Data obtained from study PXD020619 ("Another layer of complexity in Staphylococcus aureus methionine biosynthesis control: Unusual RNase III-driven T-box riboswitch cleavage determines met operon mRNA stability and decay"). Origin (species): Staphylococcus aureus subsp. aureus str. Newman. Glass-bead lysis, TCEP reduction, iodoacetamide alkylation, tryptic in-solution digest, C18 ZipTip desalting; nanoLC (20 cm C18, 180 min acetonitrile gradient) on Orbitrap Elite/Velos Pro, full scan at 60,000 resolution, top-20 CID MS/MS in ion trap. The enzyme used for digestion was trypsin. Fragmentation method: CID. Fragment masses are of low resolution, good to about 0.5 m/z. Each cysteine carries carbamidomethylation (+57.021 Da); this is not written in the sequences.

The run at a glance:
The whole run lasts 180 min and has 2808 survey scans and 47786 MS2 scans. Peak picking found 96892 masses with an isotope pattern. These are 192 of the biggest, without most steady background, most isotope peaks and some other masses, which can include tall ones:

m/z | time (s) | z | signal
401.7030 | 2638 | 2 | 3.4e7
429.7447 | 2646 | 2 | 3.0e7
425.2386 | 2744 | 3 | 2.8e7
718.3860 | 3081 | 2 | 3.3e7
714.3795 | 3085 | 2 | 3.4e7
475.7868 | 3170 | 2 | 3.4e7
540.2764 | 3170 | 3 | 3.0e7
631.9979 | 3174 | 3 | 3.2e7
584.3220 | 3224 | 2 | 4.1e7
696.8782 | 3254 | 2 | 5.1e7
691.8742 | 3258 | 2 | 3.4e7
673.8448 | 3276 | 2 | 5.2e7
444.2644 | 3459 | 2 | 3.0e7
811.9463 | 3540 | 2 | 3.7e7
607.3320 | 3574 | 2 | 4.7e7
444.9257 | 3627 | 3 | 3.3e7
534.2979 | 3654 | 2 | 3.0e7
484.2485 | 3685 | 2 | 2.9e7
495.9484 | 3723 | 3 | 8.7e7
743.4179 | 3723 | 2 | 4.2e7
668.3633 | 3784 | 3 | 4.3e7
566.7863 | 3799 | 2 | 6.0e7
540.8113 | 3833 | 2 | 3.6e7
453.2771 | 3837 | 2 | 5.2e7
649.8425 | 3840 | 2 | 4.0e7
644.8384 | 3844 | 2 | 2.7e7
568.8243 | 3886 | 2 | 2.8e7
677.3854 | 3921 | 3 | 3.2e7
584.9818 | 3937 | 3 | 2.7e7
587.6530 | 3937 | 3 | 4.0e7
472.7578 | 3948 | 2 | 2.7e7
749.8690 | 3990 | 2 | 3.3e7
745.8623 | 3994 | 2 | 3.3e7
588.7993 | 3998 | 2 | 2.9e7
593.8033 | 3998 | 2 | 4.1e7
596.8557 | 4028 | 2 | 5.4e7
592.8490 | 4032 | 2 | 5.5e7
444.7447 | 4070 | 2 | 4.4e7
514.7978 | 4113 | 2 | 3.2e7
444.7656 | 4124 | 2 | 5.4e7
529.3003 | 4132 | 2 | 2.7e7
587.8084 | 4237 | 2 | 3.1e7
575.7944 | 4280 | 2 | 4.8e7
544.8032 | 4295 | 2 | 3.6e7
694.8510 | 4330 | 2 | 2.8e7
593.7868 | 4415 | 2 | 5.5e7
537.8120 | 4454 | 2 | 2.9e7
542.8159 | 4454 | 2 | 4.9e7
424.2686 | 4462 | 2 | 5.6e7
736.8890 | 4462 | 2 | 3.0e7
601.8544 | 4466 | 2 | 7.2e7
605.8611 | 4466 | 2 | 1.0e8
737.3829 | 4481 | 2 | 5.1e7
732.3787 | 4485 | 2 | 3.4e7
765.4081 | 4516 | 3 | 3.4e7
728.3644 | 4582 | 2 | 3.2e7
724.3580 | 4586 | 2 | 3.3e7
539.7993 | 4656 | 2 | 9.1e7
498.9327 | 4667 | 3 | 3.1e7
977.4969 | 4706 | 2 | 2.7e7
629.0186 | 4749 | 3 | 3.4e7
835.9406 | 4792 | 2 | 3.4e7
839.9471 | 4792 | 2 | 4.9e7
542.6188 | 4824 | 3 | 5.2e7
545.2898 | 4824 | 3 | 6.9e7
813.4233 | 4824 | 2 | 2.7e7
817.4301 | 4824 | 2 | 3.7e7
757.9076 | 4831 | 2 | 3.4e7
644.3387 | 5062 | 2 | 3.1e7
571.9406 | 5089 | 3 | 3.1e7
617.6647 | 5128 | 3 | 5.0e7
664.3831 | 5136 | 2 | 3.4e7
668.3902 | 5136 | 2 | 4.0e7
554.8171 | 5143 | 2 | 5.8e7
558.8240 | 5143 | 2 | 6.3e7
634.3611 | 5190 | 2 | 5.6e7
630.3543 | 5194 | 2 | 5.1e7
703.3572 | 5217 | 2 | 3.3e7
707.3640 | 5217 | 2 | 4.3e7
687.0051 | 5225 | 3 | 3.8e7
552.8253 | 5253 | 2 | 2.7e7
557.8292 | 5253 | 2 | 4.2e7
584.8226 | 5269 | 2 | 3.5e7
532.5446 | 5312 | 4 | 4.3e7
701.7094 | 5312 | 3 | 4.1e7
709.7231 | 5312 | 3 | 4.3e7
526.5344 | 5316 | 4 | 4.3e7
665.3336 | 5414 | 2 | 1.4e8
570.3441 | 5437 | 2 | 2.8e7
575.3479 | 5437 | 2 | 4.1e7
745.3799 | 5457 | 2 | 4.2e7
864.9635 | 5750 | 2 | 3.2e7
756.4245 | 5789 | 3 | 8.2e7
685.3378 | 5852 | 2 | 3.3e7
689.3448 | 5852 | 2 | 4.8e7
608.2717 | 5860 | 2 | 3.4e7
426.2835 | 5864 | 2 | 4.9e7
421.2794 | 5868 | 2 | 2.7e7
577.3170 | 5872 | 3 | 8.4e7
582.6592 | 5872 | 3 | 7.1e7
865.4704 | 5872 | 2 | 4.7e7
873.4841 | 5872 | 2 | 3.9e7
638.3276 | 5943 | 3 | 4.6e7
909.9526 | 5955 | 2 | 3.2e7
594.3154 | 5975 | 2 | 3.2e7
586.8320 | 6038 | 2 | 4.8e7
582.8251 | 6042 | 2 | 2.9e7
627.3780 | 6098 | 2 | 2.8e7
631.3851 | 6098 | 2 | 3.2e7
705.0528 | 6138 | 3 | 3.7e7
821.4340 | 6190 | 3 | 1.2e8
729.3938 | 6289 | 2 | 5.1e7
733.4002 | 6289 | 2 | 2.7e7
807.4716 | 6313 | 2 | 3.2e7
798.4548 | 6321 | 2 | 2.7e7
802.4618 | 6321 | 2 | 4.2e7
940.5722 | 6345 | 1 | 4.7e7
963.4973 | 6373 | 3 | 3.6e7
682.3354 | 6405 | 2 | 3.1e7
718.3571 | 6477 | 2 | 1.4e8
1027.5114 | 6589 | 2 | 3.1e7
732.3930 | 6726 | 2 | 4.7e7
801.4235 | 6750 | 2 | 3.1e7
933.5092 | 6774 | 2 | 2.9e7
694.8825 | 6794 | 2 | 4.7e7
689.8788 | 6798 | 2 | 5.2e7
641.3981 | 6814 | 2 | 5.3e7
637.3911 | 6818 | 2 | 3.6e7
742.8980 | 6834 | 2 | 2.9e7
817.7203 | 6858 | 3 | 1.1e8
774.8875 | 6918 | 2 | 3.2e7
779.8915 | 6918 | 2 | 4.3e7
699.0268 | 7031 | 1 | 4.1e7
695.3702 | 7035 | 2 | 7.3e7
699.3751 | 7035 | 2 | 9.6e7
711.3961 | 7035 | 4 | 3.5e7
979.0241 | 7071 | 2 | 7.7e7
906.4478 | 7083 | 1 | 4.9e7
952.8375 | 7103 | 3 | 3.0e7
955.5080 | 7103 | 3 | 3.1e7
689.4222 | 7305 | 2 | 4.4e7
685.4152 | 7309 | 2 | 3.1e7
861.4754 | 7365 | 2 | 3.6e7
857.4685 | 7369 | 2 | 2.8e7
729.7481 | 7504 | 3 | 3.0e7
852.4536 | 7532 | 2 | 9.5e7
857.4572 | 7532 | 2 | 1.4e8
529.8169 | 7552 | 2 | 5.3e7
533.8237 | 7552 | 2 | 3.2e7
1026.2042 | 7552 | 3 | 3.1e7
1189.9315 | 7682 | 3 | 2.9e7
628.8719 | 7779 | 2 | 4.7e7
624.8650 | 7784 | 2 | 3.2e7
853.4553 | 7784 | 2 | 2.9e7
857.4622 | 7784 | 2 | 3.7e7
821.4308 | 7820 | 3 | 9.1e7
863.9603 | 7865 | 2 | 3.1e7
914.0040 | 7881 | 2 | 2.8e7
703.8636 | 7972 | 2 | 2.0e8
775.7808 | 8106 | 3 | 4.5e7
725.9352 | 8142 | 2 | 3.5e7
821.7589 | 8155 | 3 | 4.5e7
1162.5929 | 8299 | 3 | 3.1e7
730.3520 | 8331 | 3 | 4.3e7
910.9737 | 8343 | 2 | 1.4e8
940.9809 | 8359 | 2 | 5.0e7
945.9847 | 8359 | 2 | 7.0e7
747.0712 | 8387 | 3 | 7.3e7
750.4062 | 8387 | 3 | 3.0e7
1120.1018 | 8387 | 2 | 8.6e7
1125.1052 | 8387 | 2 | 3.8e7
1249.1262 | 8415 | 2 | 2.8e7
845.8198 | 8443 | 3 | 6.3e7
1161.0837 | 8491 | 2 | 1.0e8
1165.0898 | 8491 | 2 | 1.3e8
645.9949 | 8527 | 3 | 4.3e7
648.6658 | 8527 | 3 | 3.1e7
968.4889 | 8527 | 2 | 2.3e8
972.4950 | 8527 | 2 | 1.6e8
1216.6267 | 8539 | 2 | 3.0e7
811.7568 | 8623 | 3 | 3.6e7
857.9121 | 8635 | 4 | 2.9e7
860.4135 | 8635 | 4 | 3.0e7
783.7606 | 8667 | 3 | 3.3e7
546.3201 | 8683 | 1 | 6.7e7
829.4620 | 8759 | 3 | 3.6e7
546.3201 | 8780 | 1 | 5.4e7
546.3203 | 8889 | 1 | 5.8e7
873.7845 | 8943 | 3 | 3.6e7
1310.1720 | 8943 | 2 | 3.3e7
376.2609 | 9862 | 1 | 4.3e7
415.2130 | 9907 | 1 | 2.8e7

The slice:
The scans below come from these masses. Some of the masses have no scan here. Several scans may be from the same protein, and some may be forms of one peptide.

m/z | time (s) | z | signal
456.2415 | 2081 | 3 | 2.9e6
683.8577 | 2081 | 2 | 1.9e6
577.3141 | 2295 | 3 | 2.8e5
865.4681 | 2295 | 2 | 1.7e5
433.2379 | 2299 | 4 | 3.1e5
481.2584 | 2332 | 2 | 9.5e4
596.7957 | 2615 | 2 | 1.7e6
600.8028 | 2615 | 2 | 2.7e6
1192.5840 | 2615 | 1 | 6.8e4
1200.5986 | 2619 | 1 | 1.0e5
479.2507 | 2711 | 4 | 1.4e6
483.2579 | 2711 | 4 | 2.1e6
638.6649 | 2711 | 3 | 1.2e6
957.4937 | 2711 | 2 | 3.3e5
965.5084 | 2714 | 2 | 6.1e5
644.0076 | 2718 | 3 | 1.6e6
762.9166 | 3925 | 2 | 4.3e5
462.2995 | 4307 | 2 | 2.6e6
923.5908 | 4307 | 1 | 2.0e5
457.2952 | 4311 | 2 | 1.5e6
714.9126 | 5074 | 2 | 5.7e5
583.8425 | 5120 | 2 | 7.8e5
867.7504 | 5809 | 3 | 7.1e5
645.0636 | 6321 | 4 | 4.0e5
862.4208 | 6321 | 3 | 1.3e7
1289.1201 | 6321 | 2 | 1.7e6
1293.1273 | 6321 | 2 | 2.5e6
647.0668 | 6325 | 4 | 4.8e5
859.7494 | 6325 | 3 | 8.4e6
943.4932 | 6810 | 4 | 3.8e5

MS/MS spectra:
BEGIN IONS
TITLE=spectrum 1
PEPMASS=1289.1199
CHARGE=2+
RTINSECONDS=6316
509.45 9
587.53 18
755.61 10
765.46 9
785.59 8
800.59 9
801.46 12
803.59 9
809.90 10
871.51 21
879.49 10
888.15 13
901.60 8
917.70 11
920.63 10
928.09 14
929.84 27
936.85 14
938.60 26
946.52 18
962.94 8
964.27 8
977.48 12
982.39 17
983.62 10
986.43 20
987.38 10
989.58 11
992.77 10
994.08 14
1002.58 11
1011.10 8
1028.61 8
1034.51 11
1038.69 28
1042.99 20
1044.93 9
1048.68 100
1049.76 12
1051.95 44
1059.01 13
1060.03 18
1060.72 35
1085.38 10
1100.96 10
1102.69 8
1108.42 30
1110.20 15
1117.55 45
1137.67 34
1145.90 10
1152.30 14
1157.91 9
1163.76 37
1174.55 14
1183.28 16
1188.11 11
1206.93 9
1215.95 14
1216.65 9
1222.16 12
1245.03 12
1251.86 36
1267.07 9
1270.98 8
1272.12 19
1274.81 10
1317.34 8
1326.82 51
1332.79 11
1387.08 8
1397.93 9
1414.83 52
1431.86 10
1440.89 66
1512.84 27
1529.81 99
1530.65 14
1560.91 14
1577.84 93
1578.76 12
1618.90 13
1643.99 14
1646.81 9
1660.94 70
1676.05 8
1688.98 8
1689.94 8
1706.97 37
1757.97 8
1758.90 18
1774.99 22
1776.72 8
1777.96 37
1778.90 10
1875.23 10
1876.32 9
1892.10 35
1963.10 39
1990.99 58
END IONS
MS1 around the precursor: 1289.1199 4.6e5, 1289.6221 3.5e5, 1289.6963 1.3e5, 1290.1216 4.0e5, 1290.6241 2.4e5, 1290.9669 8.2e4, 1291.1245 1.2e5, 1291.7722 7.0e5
Call: VLMSALANAEHNYDMNTDELVVK
ID confidence: confident, 99%
Other contenders: nothing close
Source protein: Large ribosomal subunit protein uL22 (rplV, A6QJ87)
Identified fragments: 587.53 is y5 | 803.59 is y7 | 917.70 is y8 | 1048.68 is y9 | 1163.76 is y10 | 1326.82 is y11 | 1440.89 is y12 | 1577.84 is y13 | 1706.97 is y14 | 1777.96 is y15 | 1892.10 is y16 | 1963.10 is y17 | 982.39 is y17^2+ | 1038.69 is y18^2+ | 1183.28 is y21^2+ | 800.59 is b8 | 871.51 is b9 | 1137.67 is b11 | 1251.86 is b12 | 1414.83 is b13 | 1529.81 is b14 | 1660.94 is b15 | 1774.99 is b16 | 1990.99 is b18 | 1060.72 is b19^2+ | 785.59 is y7-18 | 1560.91 is y13-17 | 1688.98 is y14-18 | 1397.93 is b13-17 | 1512.84 is b14-17 | 1643.99 is b15-17 | 1757.97 is b16-17 | 1049.76 is y9 M+1 | 1530.65 is b14 M+1 | 1578.76 is y13 M+1 | 1778.90 is y15 M+1

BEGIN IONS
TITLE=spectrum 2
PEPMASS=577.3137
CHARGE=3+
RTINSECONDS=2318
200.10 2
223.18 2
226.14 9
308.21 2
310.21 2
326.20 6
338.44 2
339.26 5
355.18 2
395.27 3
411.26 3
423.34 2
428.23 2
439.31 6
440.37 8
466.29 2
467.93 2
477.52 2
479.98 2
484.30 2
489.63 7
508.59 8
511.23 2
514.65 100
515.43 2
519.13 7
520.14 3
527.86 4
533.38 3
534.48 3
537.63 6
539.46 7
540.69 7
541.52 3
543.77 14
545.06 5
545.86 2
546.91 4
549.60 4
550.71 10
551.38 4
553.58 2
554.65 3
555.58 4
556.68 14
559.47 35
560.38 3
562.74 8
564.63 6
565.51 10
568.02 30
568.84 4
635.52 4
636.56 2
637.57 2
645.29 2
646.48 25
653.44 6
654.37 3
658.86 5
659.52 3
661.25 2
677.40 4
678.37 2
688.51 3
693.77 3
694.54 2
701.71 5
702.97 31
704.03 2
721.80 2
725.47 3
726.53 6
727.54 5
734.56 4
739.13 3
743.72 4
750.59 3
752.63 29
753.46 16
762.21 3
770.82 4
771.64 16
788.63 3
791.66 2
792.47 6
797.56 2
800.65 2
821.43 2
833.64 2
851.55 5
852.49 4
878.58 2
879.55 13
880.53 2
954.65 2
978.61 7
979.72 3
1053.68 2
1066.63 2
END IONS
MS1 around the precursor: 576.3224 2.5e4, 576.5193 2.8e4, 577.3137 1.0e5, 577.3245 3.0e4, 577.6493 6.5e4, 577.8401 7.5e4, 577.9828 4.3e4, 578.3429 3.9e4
Call: TSHITIVVSDGK(+8.01)EEAK(+8.01)
ID confidence: confident, 99%
Other contenders: nothing close
Source protein: Large ribosomal subunit protein uL22 (rplV, A6QJ87)
Identified fragments: 226.14 is y2 | 484.30 is y4 | 677.40 is y6 | 792.47 is y7 | 879.55 is y8 | 978.61 is y9 | 646.48 is y12^2+ | 702.97 is y13^2+ | 771.64 is y14^2+ | 514.65 is y14^3+ | 543.77 is y15^3+ | 326.20 is b3 | 439.31 is b4 | 653.44 is b6 | 752.63 is b7 | 851.55 is b8 | 1053.68 is b10 | 466.29 is y4-18 | 308.21 is b3-18 | 678.37 is y6 M+1 | 753.46 is b7 M+1 | 880.53 is y8 M+1 | 979.72 is y9 M+1

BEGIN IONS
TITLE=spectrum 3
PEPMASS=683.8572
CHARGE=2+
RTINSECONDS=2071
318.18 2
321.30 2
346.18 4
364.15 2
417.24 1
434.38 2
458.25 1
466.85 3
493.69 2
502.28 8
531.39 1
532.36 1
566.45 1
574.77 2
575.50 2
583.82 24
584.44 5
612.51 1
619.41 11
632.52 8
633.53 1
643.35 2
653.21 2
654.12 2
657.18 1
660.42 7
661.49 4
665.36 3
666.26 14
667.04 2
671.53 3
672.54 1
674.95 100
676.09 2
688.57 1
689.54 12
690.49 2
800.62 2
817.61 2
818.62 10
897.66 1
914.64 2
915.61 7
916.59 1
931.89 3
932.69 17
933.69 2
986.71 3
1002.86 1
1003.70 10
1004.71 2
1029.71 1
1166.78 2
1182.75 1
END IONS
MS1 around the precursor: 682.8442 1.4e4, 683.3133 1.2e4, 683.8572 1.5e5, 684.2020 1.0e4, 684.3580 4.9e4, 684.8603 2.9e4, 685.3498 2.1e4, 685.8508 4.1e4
Call: EAYANEGPTLK(+8.01)R(+10.01)
ID confidence: confident, 99%
Other contenders: nothing close
Source protein: Large ribosomal subunit protein uL22 (rplV, A6QJ87)
Identified fragments: 632.52 is y5 | 689.54 is y6 | 818.62 is y7 | 932.69 is y8 | 466.85 is y8^2+ | 1003.70 is y9 | 502.28 is y9^2+ | 583.82 is y10^2+ | 619.41 is y11^2+ | 364.15 is b3 | 1182.75 is b11 | 671.53 is y6-18 | 986.71 is y9-17 | 346.18 is b3-18 | 660.42 is b6-18 | 674.95 is parent-18^2+ | 633.53 is y5 M+1 | 690.49 is y6 M+1 | 933.69 is y8 M+1 | 1004.71 is y9 M+1

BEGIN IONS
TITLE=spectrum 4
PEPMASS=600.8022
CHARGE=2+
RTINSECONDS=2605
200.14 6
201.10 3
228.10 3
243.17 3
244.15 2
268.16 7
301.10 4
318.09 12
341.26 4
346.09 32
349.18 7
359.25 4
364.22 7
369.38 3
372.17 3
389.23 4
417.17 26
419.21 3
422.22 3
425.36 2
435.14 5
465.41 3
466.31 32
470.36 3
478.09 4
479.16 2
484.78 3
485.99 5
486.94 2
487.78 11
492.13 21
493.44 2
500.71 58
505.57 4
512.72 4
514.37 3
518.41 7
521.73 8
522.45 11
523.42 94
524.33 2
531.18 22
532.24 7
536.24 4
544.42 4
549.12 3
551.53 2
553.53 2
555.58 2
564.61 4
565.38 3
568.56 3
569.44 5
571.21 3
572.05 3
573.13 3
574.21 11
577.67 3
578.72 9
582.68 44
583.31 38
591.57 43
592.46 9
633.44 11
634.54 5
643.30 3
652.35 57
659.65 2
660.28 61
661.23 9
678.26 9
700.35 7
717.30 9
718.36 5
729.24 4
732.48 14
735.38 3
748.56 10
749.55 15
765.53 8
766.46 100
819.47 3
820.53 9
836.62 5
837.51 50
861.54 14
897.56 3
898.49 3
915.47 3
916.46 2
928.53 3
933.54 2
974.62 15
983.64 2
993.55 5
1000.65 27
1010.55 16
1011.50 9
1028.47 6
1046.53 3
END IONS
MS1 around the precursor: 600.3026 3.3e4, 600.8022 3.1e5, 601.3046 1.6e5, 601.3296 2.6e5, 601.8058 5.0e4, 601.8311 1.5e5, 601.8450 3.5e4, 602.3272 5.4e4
Against scan 3, this peptide measures about 166.11 Da lighter. Recurring here: that scan's b3. Moved by the same mass: that scan's y5 to 466.31 (y4 here), y6 to 523.42 (y5 here), y7 to 652.35 (y6 here), y8 to 766.46 (y7 here), y9 to 837.51 (y8 here).
Call: EAYANEGPTLK(+8.01)
ID confidence: confident, 99%
Other contenders: nothing close
Source protein: Large ribosomal subunit protein uL22 (rplV, A6QJ87)
Identified fragments: 268.16 is y2 | 369.38 is y3 | 466.31 is y4 | 523.42 is y5 | 652.35 is y6 | 766.46 is y7 | 837.51 is y8 | 1000.65 is y9 | 500.71 is y9^2+ | 364.22 is b3 | 435.14 is b4 | 678.26 is b6 | 735.38 is b7 | 933.54 is b9 | 1046.53 is b10 | 819.47 is y8-18 | 820.53 is y8-17 | 346.09 is b3-18 | 417.17 is b4-18 | 531.18 is b5-18 | 660.28 is b6-18 | 717.30 is b7-18 | 915.47 is b9-18 | 1028.47 is b10-18 | 591.57 is parent-18^2+ | 524.33 is y5 M+1 | 661.23 is b6-18 M+1

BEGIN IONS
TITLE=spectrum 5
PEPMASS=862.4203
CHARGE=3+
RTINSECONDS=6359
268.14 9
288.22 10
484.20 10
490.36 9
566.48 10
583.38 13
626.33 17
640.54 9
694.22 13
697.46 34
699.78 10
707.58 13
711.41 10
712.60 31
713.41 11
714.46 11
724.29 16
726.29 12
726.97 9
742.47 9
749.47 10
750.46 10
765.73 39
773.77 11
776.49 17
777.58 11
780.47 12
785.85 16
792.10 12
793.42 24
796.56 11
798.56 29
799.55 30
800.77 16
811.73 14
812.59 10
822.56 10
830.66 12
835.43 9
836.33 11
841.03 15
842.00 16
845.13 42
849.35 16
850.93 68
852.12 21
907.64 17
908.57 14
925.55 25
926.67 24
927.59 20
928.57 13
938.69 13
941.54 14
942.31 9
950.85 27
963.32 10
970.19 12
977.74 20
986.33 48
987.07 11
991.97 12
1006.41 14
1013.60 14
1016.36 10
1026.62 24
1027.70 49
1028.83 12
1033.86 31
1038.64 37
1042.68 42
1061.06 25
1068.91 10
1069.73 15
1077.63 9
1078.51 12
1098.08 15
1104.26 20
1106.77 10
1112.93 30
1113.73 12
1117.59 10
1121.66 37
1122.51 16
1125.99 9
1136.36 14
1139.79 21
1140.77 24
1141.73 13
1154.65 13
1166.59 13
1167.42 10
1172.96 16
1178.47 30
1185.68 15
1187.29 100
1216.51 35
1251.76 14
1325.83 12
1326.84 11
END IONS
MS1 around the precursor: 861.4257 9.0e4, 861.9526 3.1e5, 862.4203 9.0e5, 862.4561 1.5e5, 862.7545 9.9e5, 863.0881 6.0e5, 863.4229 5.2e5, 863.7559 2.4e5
Relative to scan 1, this peptide measures about 8.01 Da heavier. Recurring here: scan 1's b12. Shifted by that mass, divided by the ion's charge: that scan's y8 to 925.55, y17^2+ to 986.33, y18^2+ to 1042.68, y21^2+ to 1187.29.
Call: VLMSALANAEHNYDMNTDELVVK(+8.01)
ID confidence: confident, 99%
Other contenders: nothing close
Source protein: Large ribosomal subunit protein uL22 (rplV, A6QJ87)
Identified fragments: 925.55 is y8 | 986.33 is y17^2+ | 1042.68 is y18^2+ | 1121.66 is y20^2+ | 1187.29 is y21^2+ | 1251.76 is b12 | 626.33 is b12^2+ | 765.73 is b14^2+ | 938.69 is b17^2+ | 1166.59 is b21^2+ | 1216.51 is b22^2+ | 793.42 is y13^2+ or y7-18

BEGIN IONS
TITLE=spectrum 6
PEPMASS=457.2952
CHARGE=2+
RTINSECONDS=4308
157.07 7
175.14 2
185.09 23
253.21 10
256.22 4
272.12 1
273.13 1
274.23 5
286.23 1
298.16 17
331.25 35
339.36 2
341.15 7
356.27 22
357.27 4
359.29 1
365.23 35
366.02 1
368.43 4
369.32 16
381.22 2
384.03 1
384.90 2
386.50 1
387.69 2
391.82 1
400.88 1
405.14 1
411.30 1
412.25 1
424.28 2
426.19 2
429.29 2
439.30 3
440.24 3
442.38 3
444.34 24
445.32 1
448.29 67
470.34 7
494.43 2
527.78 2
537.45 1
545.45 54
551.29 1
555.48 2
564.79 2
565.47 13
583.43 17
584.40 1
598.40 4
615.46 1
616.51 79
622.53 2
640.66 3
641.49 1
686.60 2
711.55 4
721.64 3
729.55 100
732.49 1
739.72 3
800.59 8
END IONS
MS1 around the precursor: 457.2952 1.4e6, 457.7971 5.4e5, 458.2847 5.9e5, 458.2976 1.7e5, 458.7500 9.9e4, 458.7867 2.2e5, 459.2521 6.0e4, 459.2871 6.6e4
Call: LAIATLGVR
ID confidence: confident, 99%
Other contenders: nothing close
Source protein: Acid sugar phosphatase (nagD, Q99VE8)
Identified fragments: 175.14 is y1 | 274.23 is y2 | 331.25 is y3 | 444.34 is y4 | 545.45 is y5 | 616.51 is y6 | 729.55 is y7 | 365.23 is y7^2+ | 800.59 is y8 | 185.09 is b2 | 298.16 is b3 | 369.32 is b4 | 470.34 is b5 | 583.43 is b6 | 256.22 is y2-18 | 598.40 is y6-18 | 356.27 is y7-18^2+ | 565.47 is b6-18 | 721.64 is b8-18 | 442.38 is a5 | 448.29 is parent-18^2+ | 445.32 is y4 M+1 | 584.40 is b6 M+1

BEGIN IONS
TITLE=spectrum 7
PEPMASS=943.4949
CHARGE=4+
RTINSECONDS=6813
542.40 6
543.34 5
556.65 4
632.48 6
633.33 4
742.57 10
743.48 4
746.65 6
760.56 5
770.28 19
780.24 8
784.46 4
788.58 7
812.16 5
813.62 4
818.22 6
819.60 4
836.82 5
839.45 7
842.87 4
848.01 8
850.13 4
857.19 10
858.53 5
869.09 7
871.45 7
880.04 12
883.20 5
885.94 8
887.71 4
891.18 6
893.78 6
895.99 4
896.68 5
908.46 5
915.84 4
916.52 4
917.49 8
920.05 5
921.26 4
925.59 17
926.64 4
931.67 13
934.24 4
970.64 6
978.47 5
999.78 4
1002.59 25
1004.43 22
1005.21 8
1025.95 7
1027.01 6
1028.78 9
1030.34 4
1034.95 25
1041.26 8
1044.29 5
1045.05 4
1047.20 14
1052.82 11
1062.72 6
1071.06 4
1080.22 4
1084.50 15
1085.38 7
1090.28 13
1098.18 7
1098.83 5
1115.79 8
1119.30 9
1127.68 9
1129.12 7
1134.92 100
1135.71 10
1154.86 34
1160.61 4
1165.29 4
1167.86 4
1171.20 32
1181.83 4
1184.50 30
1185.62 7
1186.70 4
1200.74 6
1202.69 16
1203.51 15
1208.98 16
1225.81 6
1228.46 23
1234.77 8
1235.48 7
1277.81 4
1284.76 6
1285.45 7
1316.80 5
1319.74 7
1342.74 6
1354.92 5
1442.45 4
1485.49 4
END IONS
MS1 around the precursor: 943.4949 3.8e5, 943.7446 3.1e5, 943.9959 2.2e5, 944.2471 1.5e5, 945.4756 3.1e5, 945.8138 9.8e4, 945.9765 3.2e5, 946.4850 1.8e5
Call: LAQLKEEATQLEPVKQSDIDAFISLNQQENEIK picked at isotope +1
ID confidence: confident, 98%
Other contenders: nothing close
Source protein: YhaN AAA domain-containing protein (NWMN_1735, A0A0H3K8Z9)
Identified fragments: 1002.59 is y8 | 1202.69 is y10 | 1225.81 is b11 | 1119.30 is b20^2+ | 1154.86 is b21^2+ | 770.28 is b21^3+ | 1228.46 is b22^2+ | 857.19 is b23^3+ | 1004.43 is b27^3+ | 1090.28 is b29^3+ | 1171.20 is b31^3+ | 1184.50 is y10-18 | 1052.82 is b19-18^2+ | 1115.79 is y29^3+ or y9 | 1208.98 is y21^2+ or b32^3+ | 1203.51 is y10 M+1

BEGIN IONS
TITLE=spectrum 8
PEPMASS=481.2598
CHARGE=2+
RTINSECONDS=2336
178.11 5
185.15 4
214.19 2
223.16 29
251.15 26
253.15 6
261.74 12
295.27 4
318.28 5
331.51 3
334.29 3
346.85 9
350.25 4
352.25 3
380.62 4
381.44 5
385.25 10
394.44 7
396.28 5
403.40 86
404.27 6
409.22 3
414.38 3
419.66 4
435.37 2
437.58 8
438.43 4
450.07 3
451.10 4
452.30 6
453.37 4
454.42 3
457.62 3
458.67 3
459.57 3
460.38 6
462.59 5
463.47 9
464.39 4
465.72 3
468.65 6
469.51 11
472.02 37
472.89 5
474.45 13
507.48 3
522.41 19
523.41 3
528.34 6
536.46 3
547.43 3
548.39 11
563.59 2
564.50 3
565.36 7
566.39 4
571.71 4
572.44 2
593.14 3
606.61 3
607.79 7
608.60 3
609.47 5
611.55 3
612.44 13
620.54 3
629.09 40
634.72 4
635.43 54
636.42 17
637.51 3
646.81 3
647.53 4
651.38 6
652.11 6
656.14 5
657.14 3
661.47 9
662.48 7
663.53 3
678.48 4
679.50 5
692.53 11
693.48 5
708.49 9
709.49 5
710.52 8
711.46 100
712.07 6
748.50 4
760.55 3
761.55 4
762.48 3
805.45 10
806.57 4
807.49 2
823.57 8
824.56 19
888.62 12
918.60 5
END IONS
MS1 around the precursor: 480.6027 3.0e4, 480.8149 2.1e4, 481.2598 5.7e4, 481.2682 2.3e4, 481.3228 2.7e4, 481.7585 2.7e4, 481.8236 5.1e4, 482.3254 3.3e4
Call: SYVSEQIK(+8.01)
ID confidence: likely, 80%
Other contenders: other, unlikely, 20%
Source protein: YhaN AAA domain-containing protein (NWMN_1735, A0A0H3K8Z9), if the peptide is right
Identified fragments: 396.28 is y3 | 612.44 is y5 | 711.46 is y6 | 251.15 is b2 | 350.25 is b3 | 548.39 is b5-18 | 223.16 is a2 | 472.02 is parent-18^2+

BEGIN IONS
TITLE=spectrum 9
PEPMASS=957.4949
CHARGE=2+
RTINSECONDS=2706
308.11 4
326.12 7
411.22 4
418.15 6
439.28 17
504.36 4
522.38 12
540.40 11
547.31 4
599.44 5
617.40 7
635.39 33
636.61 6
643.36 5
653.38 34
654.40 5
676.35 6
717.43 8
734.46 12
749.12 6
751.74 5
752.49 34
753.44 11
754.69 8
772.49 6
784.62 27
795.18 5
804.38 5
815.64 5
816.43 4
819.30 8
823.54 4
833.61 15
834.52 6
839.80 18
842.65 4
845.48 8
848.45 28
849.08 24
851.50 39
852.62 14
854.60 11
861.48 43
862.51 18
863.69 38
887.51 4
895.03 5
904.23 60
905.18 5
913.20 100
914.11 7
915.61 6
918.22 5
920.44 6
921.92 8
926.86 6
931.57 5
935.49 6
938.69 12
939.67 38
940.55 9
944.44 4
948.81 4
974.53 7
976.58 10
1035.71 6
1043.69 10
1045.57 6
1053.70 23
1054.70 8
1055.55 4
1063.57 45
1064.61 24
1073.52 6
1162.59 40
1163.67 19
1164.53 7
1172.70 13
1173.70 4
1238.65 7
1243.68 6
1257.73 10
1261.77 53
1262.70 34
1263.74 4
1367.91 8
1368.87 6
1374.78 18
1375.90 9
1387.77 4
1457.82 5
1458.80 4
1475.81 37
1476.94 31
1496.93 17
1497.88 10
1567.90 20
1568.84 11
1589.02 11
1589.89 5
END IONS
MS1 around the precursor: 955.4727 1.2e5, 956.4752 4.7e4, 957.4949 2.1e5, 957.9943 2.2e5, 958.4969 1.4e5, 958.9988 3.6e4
Relative to scan 2, the neutral mass is about 184.06 Da heavier. Shared peaks include scan 2's b3, b4, b6, b7, b8 and b10. Shifted by that mass, divided by the ion's charge: scan 2's y6 to 861.48 (y8 here), y7 to 976.58 (y9 here), y8 to 1063.57 (y10 here), y9 to 1162.59 (y11 here), y13^2+ to 795.18 (y15^2+ here).
Call: TSHITIVVSDGKEEAKEA
ID confidence: confident, 99%
Other contenders: nothing close
Source protein: Large ribosomal subunit protein uL22 (rplV, A6QJ87)
Identified fragments: 418.15 is y4 | 547.31 is y5 | 676.35 is y6 | 804.38 is y7 | 861.48 is y8 | 976.58 is y9 | 1063.57 is y10 | 1162.59 is y11 | 1261.77 is y12 | 1374.78 is y13 | 1475.81 is y14 | 1589.02 is y15 | 795.18 is y15^2+ | 863.69 is y16^2+ | 326.12 is b3 | 439.28 is b4 | 540.40 is b5 | 653.38 is b6 | 752.49 is b7 | 851.50 is b8 | 938.69 is b9 | 1053.70 is b10 | 1238.65 is b12 | 1367.91 is b13 | 1496.93 is b14 | 1567.90 is b15 | 784.62 is b15^2+ | 848.45 is b16^2+ | 913.20 is b17^2+ | 1045.57 is y10-18 | 1243.68 is y12-18 | 1457.82 is y14-18 | 854.60 is y16-18^2+ | 308.11 is b3-18 | 522.38 is b5-18 | 635.39 is b6-18 | 734.46 is b7-18 | 833.61 is b8-18 | 1035.71 is b10-18 | 411.22 is a4 | 823.54 is a8 | 654.40 is b6 M+1 | 753.44 is b7 M+1 | 852.62 is b8 M+1 | 862.51 is y8 M+1 | 1054.70 is b10 M+1 | 1064.61 is y10 M+1 | 1163.67 is y11 M+1 | 1262.70 is y12 M+1 | 1368.87 is b13 M+1 | 1375.90 is y13 M+1 | 1476.94 is y14 M+1 | 1497.88 is b14 M+1 | 1568.84 is b15 M+1 | 1589.89 is y15 M+1

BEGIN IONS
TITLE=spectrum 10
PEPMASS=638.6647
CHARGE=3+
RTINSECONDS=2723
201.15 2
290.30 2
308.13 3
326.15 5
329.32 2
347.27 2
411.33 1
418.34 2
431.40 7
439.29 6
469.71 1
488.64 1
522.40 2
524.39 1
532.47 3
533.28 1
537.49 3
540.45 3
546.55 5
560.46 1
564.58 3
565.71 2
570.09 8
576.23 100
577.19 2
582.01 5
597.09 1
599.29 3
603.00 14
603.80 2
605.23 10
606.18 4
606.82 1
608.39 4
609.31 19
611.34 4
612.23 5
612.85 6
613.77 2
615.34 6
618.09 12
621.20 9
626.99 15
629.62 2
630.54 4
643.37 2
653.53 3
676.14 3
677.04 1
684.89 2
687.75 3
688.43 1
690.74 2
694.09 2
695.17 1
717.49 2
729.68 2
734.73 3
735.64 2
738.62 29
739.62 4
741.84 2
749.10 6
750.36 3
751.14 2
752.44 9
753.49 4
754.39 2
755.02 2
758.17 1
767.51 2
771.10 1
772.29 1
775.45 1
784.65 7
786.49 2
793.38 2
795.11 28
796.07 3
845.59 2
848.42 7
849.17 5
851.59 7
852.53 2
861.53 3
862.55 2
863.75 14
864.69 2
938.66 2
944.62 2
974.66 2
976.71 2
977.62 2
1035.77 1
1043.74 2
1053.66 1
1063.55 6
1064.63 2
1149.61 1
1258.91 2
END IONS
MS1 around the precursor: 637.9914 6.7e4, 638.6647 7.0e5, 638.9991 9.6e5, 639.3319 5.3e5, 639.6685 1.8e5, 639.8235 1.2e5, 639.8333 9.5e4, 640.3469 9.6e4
Same neutral mass as scan 9, at another charge and at about the same time. Shared peaks include scan 9's b8, b15^2+, b16^2+, y4, y8, y10, y15^2+ and y16^2+.
Call: TSHITIVVSDGKEEAKEA
ID confidence: confident, 99%
Other contenders: nothing close
Source protein: Large ribosomal subunit protein uL22 (rplV, A6QJ87)
Identified fragments: 347.27 is y3 | 418.34 is y4 | 861.53 is y8 | 431.40 is y8^2+ | 1063.55 is y10 | 532.47 is y10^2+ | 582.01 is y11^2+ | 738.62 is y14^2+ | 795.11 is y15^2+ | 863.75 is y16^2+ | 576.23 is y16^3+ | 605.23 is y17^3+ | 326.15 is b3 | 439.29 is b4 | 540.45 is b5 | 653.53 is b6 | 752.44 is b7 | 851.59 is b8 | 749.10 is b14^2+ | 784.65 is b15^2+ | 848.42 is b16^2+ | 609.31 is b17^3+ | 308.13 is b3-18 | 753.49 is b7 M+1 | 852.53 is b8 M+1 | 862.55 is y8 M+1 | 1064.63 is y10 M+1

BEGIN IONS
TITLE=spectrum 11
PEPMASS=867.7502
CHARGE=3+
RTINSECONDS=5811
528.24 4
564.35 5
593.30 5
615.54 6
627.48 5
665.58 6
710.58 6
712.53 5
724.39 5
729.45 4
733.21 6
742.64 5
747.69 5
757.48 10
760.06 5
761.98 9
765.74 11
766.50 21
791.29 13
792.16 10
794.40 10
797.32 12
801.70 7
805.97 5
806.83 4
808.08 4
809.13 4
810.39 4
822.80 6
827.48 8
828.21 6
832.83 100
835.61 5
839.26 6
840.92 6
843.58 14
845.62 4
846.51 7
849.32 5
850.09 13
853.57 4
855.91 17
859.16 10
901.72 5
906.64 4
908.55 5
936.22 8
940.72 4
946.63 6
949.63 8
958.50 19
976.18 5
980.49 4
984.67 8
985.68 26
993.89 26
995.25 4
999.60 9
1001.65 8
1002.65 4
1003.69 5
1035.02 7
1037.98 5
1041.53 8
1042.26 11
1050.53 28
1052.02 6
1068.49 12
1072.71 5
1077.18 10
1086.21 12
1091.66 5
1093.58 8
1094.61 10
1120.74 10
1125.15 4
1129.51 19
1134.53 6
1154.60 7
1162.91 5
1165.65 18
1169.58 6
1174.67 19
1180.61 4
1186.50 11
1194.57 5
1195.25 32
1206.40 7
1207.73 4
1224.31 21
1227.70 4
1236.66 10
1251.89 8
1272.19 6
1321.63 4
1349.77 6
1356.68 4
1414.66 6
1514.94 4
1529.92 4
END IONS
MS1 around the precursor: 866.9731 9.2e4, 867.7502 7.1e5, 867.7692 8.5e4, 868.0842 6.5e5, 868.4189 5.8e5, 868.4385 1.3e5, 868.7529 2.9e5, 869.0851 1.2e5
Against scan 5, this peptide measures about 15.99 Da heavier. The peaks in common include scan 5's b14^2+. Moved by the same mass, divided by the ion's charge: scan 5's b21^2+ to 1174.67, b22^2+ to 1224.31, y17^2+ to 993.89, y18^2+ to 1050.53, y20^2+ to 1129.51.
Call: VLMSALANAEHNYDM(+15.99)NTDELVVK(+8.01)
ID confidence: confident, 99%
Other contenders: nothing close
Source protein: Large ribosomal subunit protein uL22 (rplV, A6QJ87)
Identified fragments: 958.50 is y16^2+ | 993.89 is y17^2+ | 1050.53 is y18^2+ | 1086.21 is y19^2+ | 1129.51 is y20^2+ | 1195.25 is y21^2+ | 797.32 is y21^3+ | 1414.66 is b13 | 765.74 is b14^2+ | 1068.49 is b19^2+ | 1174.67 is b21^2+ | 1224.31 is b22^2+ | 794.40 is y7-17 | 1169.58 is y10-18 | 1041.53 is y18-18^2+ | 1077.18 is y19-18^2+ | 1165.65 is b21-18^2+

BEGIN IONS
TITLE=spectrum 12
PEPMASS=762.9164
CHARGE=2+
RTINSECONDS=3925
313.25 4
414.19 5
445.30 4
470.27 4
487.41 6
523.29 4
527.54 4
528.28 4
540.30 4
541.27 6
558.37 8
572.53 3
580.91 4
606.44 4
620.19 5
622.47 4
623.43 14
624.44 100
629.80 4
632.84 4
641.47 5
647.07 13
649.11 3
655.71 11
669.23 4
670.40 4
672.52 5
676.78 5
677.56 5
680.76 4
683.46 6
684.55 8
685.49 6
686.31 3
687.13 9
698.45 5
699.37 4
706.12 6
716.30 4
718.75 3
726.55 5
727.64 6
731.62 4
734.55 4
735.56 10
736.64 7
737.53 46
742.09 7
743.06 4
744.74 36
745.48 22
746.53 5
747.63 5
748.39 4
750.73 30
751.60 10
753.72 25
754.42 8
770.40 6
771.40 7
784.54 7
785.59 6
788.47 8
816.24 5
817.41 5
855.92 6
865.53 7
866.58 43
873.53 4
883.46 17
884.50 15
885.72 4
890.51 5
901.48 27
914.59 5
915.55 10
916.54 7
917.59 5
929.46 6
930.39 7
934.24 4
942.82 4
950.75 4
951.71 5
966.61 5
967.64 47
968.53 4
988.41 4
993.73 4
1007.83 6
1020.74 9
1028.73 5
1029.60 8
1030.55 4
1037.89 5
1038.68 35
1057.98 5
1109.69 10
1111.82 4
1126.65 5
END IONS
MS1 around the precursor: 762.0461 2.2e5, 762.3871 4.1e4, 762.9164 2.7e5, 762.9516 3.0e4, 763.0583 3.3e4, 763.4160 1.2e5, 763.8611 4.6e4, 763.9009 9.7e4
Call: ITSNAATELPLTQR(+10.01)
ID confidence: confident, 99%
Other contenders: nothing close
Source protein: Urease subunit alpha (ureC, A6QJD0)
Identified fragments: 313.25 is y2 | 624.44 is y5 | 737.53 is y6 | 866.58 is y7 | 967.64 is y8 | 1038.68 is y9 | 1109.69 is y10 | 487.41 is b5 | 558.37 is b6 | 788.47 is b8 | 901.48 is b9 | 606.44 is y5-18 | 1020.74 is y9-18 | 647.07 is y12-18^2+ | 470.27 is b5-17 | 540.30 is b6-18 | 541.27 is b6-17 | 641.47 is b7-18 | 770.40 is b8-18 | 771.40 is b8-17 | 883.46 is b9-18 | 968.53 is y8 M+1

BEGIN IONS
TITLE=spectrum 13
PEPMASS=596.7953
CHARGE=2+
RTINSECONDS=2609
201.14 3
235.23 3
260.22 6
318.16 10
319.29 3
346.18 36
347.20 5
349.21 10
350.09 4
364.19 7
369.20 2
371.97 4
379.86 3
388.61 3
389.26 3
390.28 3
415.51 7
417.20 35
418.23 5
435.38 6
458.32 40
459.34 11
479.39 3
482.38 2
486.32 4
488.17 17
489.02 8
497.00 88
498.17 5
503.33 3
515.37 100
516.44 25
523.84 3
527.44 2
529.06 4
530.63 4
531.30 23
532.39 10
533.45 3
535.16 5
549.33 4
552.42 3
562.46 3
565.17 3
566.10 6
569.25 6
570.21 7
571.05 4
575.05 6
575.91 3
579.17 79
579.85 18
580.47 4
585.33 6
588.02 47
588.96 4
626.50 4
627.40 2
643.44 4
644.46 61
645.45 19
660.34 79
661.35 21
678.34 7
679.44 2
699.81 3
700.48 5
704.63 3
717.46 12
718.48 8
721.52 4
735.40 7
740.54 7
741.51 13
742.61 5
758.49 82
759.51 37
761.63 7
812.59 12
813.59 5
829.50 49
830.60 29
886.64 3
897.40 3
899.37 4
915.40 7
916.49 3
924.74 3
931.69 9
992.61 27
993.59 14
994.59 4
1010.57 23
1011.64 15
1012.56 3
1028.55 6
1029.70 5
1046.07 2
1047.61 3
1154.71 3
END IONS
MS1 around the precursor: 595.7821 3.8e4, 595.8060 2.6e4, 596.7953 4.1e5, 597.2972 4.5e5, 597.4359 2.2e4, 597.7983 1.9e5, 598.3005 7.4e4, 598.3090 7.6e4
Compared with scan 4, the neutral mass is about 8.01 Da lighter. The peaks in common include scan 4's b3, b4, b6 and b7. Moved by the same mass: scan 4's y2 to 260.22, y4 to 458.32, y5 to 515.37, y6 to 644.46, y7 to 758.49.
Call: EAYANEGPTLK
ID confidence: confident, 99%
Other contenders: nothing close
Source protein: Large ribosomal subunit protein uL22 (rplV, A6QJ87)
Identified fragments: 260.22 is y2 | 458.32 is y4 | 515.37 is y5 | 644.46 is y6 | 758.49 is y7 | 829.50 is y8 | 992.61 is y9 | 497.00 is y9^2+ | 201.14 is b2 | 364.19 is b3 | 435.38 is b4 | 549.33 is b5 | 678.34 is b6 | 735.40 is b7 | 626.50 is y6-18 | 740.54 is y7-18 | 741.51 is y7-17 | 346.18 is b3-18 | 417.20 is b4-18 | 531.30 is b5-18 | 660.34 is b6-18 | 717.46 is b7-18 | 915.40 is b9-18 | 1028.55 is b10-18 | 588.02 is parent-18^2+ | 459.34 is y4 M+1 | 516.44 is y5 M+1 | 532.39 is b5-18 M+1 | 645.45 is y6 M+1 | 679.44 is b6 M+1 | 742.61 is y7-17 M+1 | 759.51 is y7 M+1 | 830.60 is y8 M+1 | 993.59 is y9 M+1

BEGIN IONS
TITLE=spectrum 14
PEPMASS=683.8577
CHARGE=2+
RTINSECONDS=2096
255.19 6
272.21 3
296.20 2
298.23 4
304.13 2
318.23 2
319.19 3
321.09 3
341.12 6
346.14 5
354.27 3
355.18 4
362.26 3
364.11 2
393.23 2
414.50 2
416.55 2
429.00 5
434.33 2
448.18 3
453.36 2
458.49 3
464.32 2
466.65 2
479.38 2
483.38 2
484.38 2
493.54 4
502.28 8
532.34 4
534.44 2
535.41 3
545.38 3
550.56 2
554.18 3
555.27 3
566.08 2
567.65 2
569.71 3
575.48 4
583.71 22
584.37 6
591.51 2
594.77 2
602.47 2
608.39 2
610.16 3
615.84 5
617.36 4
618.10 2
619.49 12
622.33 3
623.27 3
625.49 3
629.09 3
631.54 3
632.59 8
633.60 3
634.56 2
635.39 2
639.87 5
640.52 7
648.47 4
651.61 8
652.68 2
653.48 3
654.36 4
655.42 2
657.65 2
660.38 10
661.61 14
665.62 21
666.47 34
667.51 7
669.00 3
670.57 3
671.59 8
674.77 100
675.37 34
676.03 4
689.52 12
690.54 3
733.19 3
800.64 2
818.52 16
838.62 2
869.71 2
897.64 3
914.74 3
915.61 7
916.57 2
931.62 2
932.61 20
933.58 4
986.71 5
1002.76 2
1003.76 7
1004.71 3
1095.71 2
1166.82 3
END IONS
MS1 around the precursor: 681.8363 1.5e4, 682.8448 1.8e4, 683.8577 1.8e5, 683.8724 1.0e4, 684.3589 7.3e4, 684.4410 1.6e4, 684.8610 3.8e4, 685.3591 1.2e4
The same precursor as scan 3 and at about the same time. Shared peaks include that scan's y5, y6, y7, y8, y9^2+ and y11^2+.
Call: EAYANEGPTLK(+8.01)R(+10.01)
ID confidence: confident, 99%
Other contenders: nothing close
Source protein: Large ribosomal subunit protein uL22 (rplV, A6QJ87)
Identified fragments: 434.33 is y3 | 535.41 is y4 | 632.59 is y5 | 689.52 is y6 | 818.52 is y7 | 932.61 is y8 | 502.28 is y9^2+ | 619.49 is y11^2+ | 671.59 is y6-18 | 346.14 is b3-18 | 532.34 is b5-17 | 660.38 is b6-18 | 674.77 is parent-18^2+ | 633.60 is y5 M+1 | 690.54 is y6 M+1

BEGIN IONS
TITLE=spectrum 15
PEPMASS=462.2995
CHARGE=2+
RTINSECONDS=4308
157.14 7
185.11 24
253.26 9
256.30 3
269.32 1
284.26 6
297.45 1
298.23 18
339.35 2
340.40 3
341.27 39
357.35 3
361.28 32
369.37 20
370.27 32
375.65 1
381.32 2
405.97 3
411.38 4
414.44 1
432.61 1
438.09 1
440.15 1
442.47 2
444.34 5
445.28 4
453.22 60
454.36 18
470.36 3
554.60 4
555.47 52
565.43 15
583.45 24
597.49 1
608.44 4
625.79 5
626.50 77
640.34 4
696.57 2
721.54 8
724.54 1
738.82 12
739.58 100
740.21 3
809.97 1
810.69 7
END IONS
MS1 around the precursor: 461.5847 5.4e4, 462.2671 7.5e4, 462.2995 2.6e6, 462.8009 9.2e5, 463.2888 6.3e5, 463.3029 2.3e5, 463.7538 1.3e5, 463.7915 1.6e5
Compared with scan 6, this peptide measures about 10.01 Da heavier. The peaks in common include scan 6's b3, b4, b5 and b6. Shifted by that mass: that scan's y2 to 284.26, y3 to 341.27, y4 to 454.36, y5 to 555.47, y6 to 626.50.
Call: LAIATLGVR(+10.01)
ID confidence: confident, 99%
Other contenders: nothing close
Source protein: Acid sugar phosphatase (nagD, Q99VE8)
Identified fragments: 284.26 is y2 | 341.27 is y3 | 454.36 is y4 | 555.47 is y5 | 626.50 is y6 | 739.58 is y7 | 370.27 is y7^2+ | 810.69 is y8 | 405.97 is y8^2+ | 298.23 is b3 | 369.37 is b4 | 470.36 is b5 | 583.45 is b6 | 640.34 is b7 | 608.44 is y6-18 | 361.28 is y7-18^2+ | 565.43 is b6-18 | 157.14 is a2 | 185.11 is y1 or b2 | 453.22 is parent-18^2+

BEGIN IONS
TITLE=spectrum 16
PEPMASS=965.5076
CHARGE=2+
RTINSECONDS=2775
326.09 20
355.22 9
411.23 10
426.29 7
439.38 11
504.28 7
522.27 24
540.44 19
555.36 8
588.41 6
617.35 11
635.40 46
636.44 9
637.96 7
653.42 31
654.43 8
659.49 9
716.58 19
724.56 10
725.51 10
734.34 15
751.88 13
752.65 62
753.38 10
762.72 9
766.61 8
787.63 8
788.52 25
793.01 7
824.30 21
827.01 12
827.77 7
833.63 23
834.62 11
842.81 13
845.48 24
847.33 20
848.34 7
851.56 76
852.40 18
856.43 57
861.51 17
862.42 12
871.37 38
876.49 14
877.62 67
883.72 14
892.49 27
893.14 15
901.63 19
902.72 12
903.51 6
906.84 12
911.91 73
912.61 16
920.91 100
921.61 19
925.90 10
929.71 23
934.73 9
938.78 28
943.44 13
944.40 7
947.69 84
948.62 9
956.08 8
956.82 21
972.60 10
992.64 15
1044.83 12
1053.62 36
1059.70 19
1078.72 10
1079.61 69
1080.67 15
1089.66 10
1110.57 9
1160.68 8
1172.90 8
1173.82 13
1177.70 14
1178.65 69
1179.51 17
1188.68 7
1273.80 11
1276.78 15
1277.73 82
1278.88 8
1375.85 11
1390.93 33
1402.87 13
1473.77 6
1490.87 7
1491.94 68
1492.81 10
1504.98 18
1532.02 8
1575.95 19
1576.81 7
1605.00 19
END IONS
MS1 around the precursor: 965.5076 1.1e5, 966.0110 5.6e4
Against scan 9, the neutral mass is about 16.03 Da heavier. The peaks in common include that scan's b3, b4, b6, b7, b8 and b10. Shifted by that mass: scan 9's y8 to 877.62, y9 to 992.64, y10 to 1079.61, y11 to 1178.65, y12 to 1277.73.
Call: TSHITIVVSDGK(+8.01)EEAK(+8.01)EA
ID confidence: confident, 99%
Other contenders: nothing close
Source protein: Large ribosomal subunit protein uL22 (rplV, A6QJ87)
Identified fragments: 355.22 is y3 | 426.29 is y4 | 555.36 is y5 | 877.62 is y8 | 992.64 is y9 | 1079.61 is y10 | 1178.65 is y11 | 1277.73 is y12 | 1390.93 is y13 | 1491.94 is y14 | 1605.00 is y15 | 871.37 is y16^2+ | 326.09 is b3 | 439.38 is b4 | 653.42 is b6 | 752.65 is b7 | 851.56 is b8 | 1053.62 is b10 | 1110.57 is b11 | 1375.85 is b13 | 1504.98 is b14 | 1575.95 is b15 | 1160.68 is y11-18 | 1473.77 is y14-18 | 522.27 is b5-18 | 635.40 is b6-18 | 833.63 is b8-18 | 411.23 is a4 | 724.56 is a7 | 540.44 is b5 or y10^2+ | 956.82 is parent-18^2+ | 636.44 is b6-18 M+1 | 654.43 is b6 M+1 | 834.62 is b8-18 M+1 | 852.40 is b8 M+1 | 1080.67 is y10 M+1 | 1179.51 is y11 M+1 | 1278.88 is y12 M+1 | 1492.81 is y14 M+1 | 1576.81 is b15 M+1

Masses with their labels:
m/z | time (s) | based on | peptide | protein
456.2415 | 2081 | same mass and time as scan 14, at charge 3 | EAYANEGPTLK(+8.01)R(+10.01) | rplV
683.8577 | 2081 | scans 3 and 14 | EAYANEGPTLK(+8.01)R(+10.01) | rplV
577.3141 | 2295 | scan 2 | TSHITIVVSDGK(+8.01)EEAK(+8.01) | rplV
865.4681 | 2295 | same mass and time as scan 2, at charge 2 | TSHITIVVSDGK(+8.01)EEAK(+8.01) | rplV
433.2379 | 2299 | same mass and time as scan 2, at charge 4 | TSHITIVVSDGK(+8.01)EEAK(+8.01) | rplV
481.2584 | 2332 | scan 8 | SYVSEQIK(+8.01) (uncertain) | YhaN AAA domain-containing protein (A0A0H3K8Z9), if the peptide is right
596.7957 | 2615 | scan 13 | EAYANEGPTLK | rplV
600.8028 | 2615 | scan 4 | EAYANEGPTLK(+8.01) | rplV
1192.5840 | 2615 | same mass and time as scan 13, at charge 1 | EAYANEGPTLK | rplV
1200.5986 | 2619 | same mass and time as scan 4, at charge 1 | EAYANEGPTLK(+8.01) | rplV
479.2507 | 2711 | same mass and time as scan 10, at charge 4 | TSHITIVVSDGKEEAKEA | rplV
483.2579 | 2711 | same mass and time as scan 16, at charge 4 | TSHITIVVSDGK(+8.01)EEAK(+8.01)EA | rplV
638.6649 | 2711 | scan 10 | TSHITIVVSDGKEEAKEA | rplV
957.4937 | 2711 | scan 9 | TSHITIVVSDGKEEAKEA | rplV
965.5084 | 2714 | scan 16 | TSHITIVVSDGK(+8.01)EEAK(+8.01)EA | rplV
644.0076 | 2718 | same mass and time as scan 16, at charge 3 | TSHITIVVSDGK(+8.01)EEAK(+8.01)EA | rplV
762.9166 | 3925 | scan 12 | ITSNAATELPLTQR(+10.01) | ureC
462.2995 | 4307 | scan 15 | LAIATLGVR(+10.01) | nagD
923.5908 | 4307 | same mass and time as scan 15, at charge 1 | LAIATLGVR(+10.01) | nagD
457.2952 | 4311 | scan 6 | LAIATLGVR | nagD
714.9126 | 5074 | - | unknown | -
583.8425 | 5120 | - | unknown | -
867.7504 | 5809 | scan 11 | VLMSALANAEHNYDM(+15.99)NTDELVVK(+8.01) | rplV
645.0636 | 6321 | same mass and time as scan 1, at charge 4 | VLMSALANAEHNYDMNTDELVVK | rplV
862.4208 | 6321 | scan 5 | VLMSALANAEHNYDMNTDELVVK(+8.01) | rplV
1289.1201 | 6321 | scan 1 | VLMSALANAEHNYDMNTDELVVK | rplV
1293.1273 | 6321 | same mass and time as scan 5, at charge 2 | VLMSALANAEHNYDMNTDELVVK(+8.01) | rplV
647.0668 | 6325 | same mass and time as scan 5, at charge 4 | VLMSALANAEHNYDMNTDELVVK(+8.01) | rplV
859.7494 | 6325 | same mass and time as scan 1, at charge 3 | VLMSALANAEHNYDMNTDELVVK | rplV
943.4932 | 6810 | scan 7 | LAQLKEEATQLEPVKQSDIDAFISLNQQENEIK picked at isotope +1 | YhaN AAA domain-containing protein (A0A0H3K8Z9)

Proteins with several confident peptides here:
- Scans 1, 2, 3, 4, 5, 9, 10, 11, 13, 14 and 16: 5 peptides of Large ribosomal subunit protein uL22 (rplV, A6QJ87). These scans cover residues 50-84 and 100-117 of its 117 residues.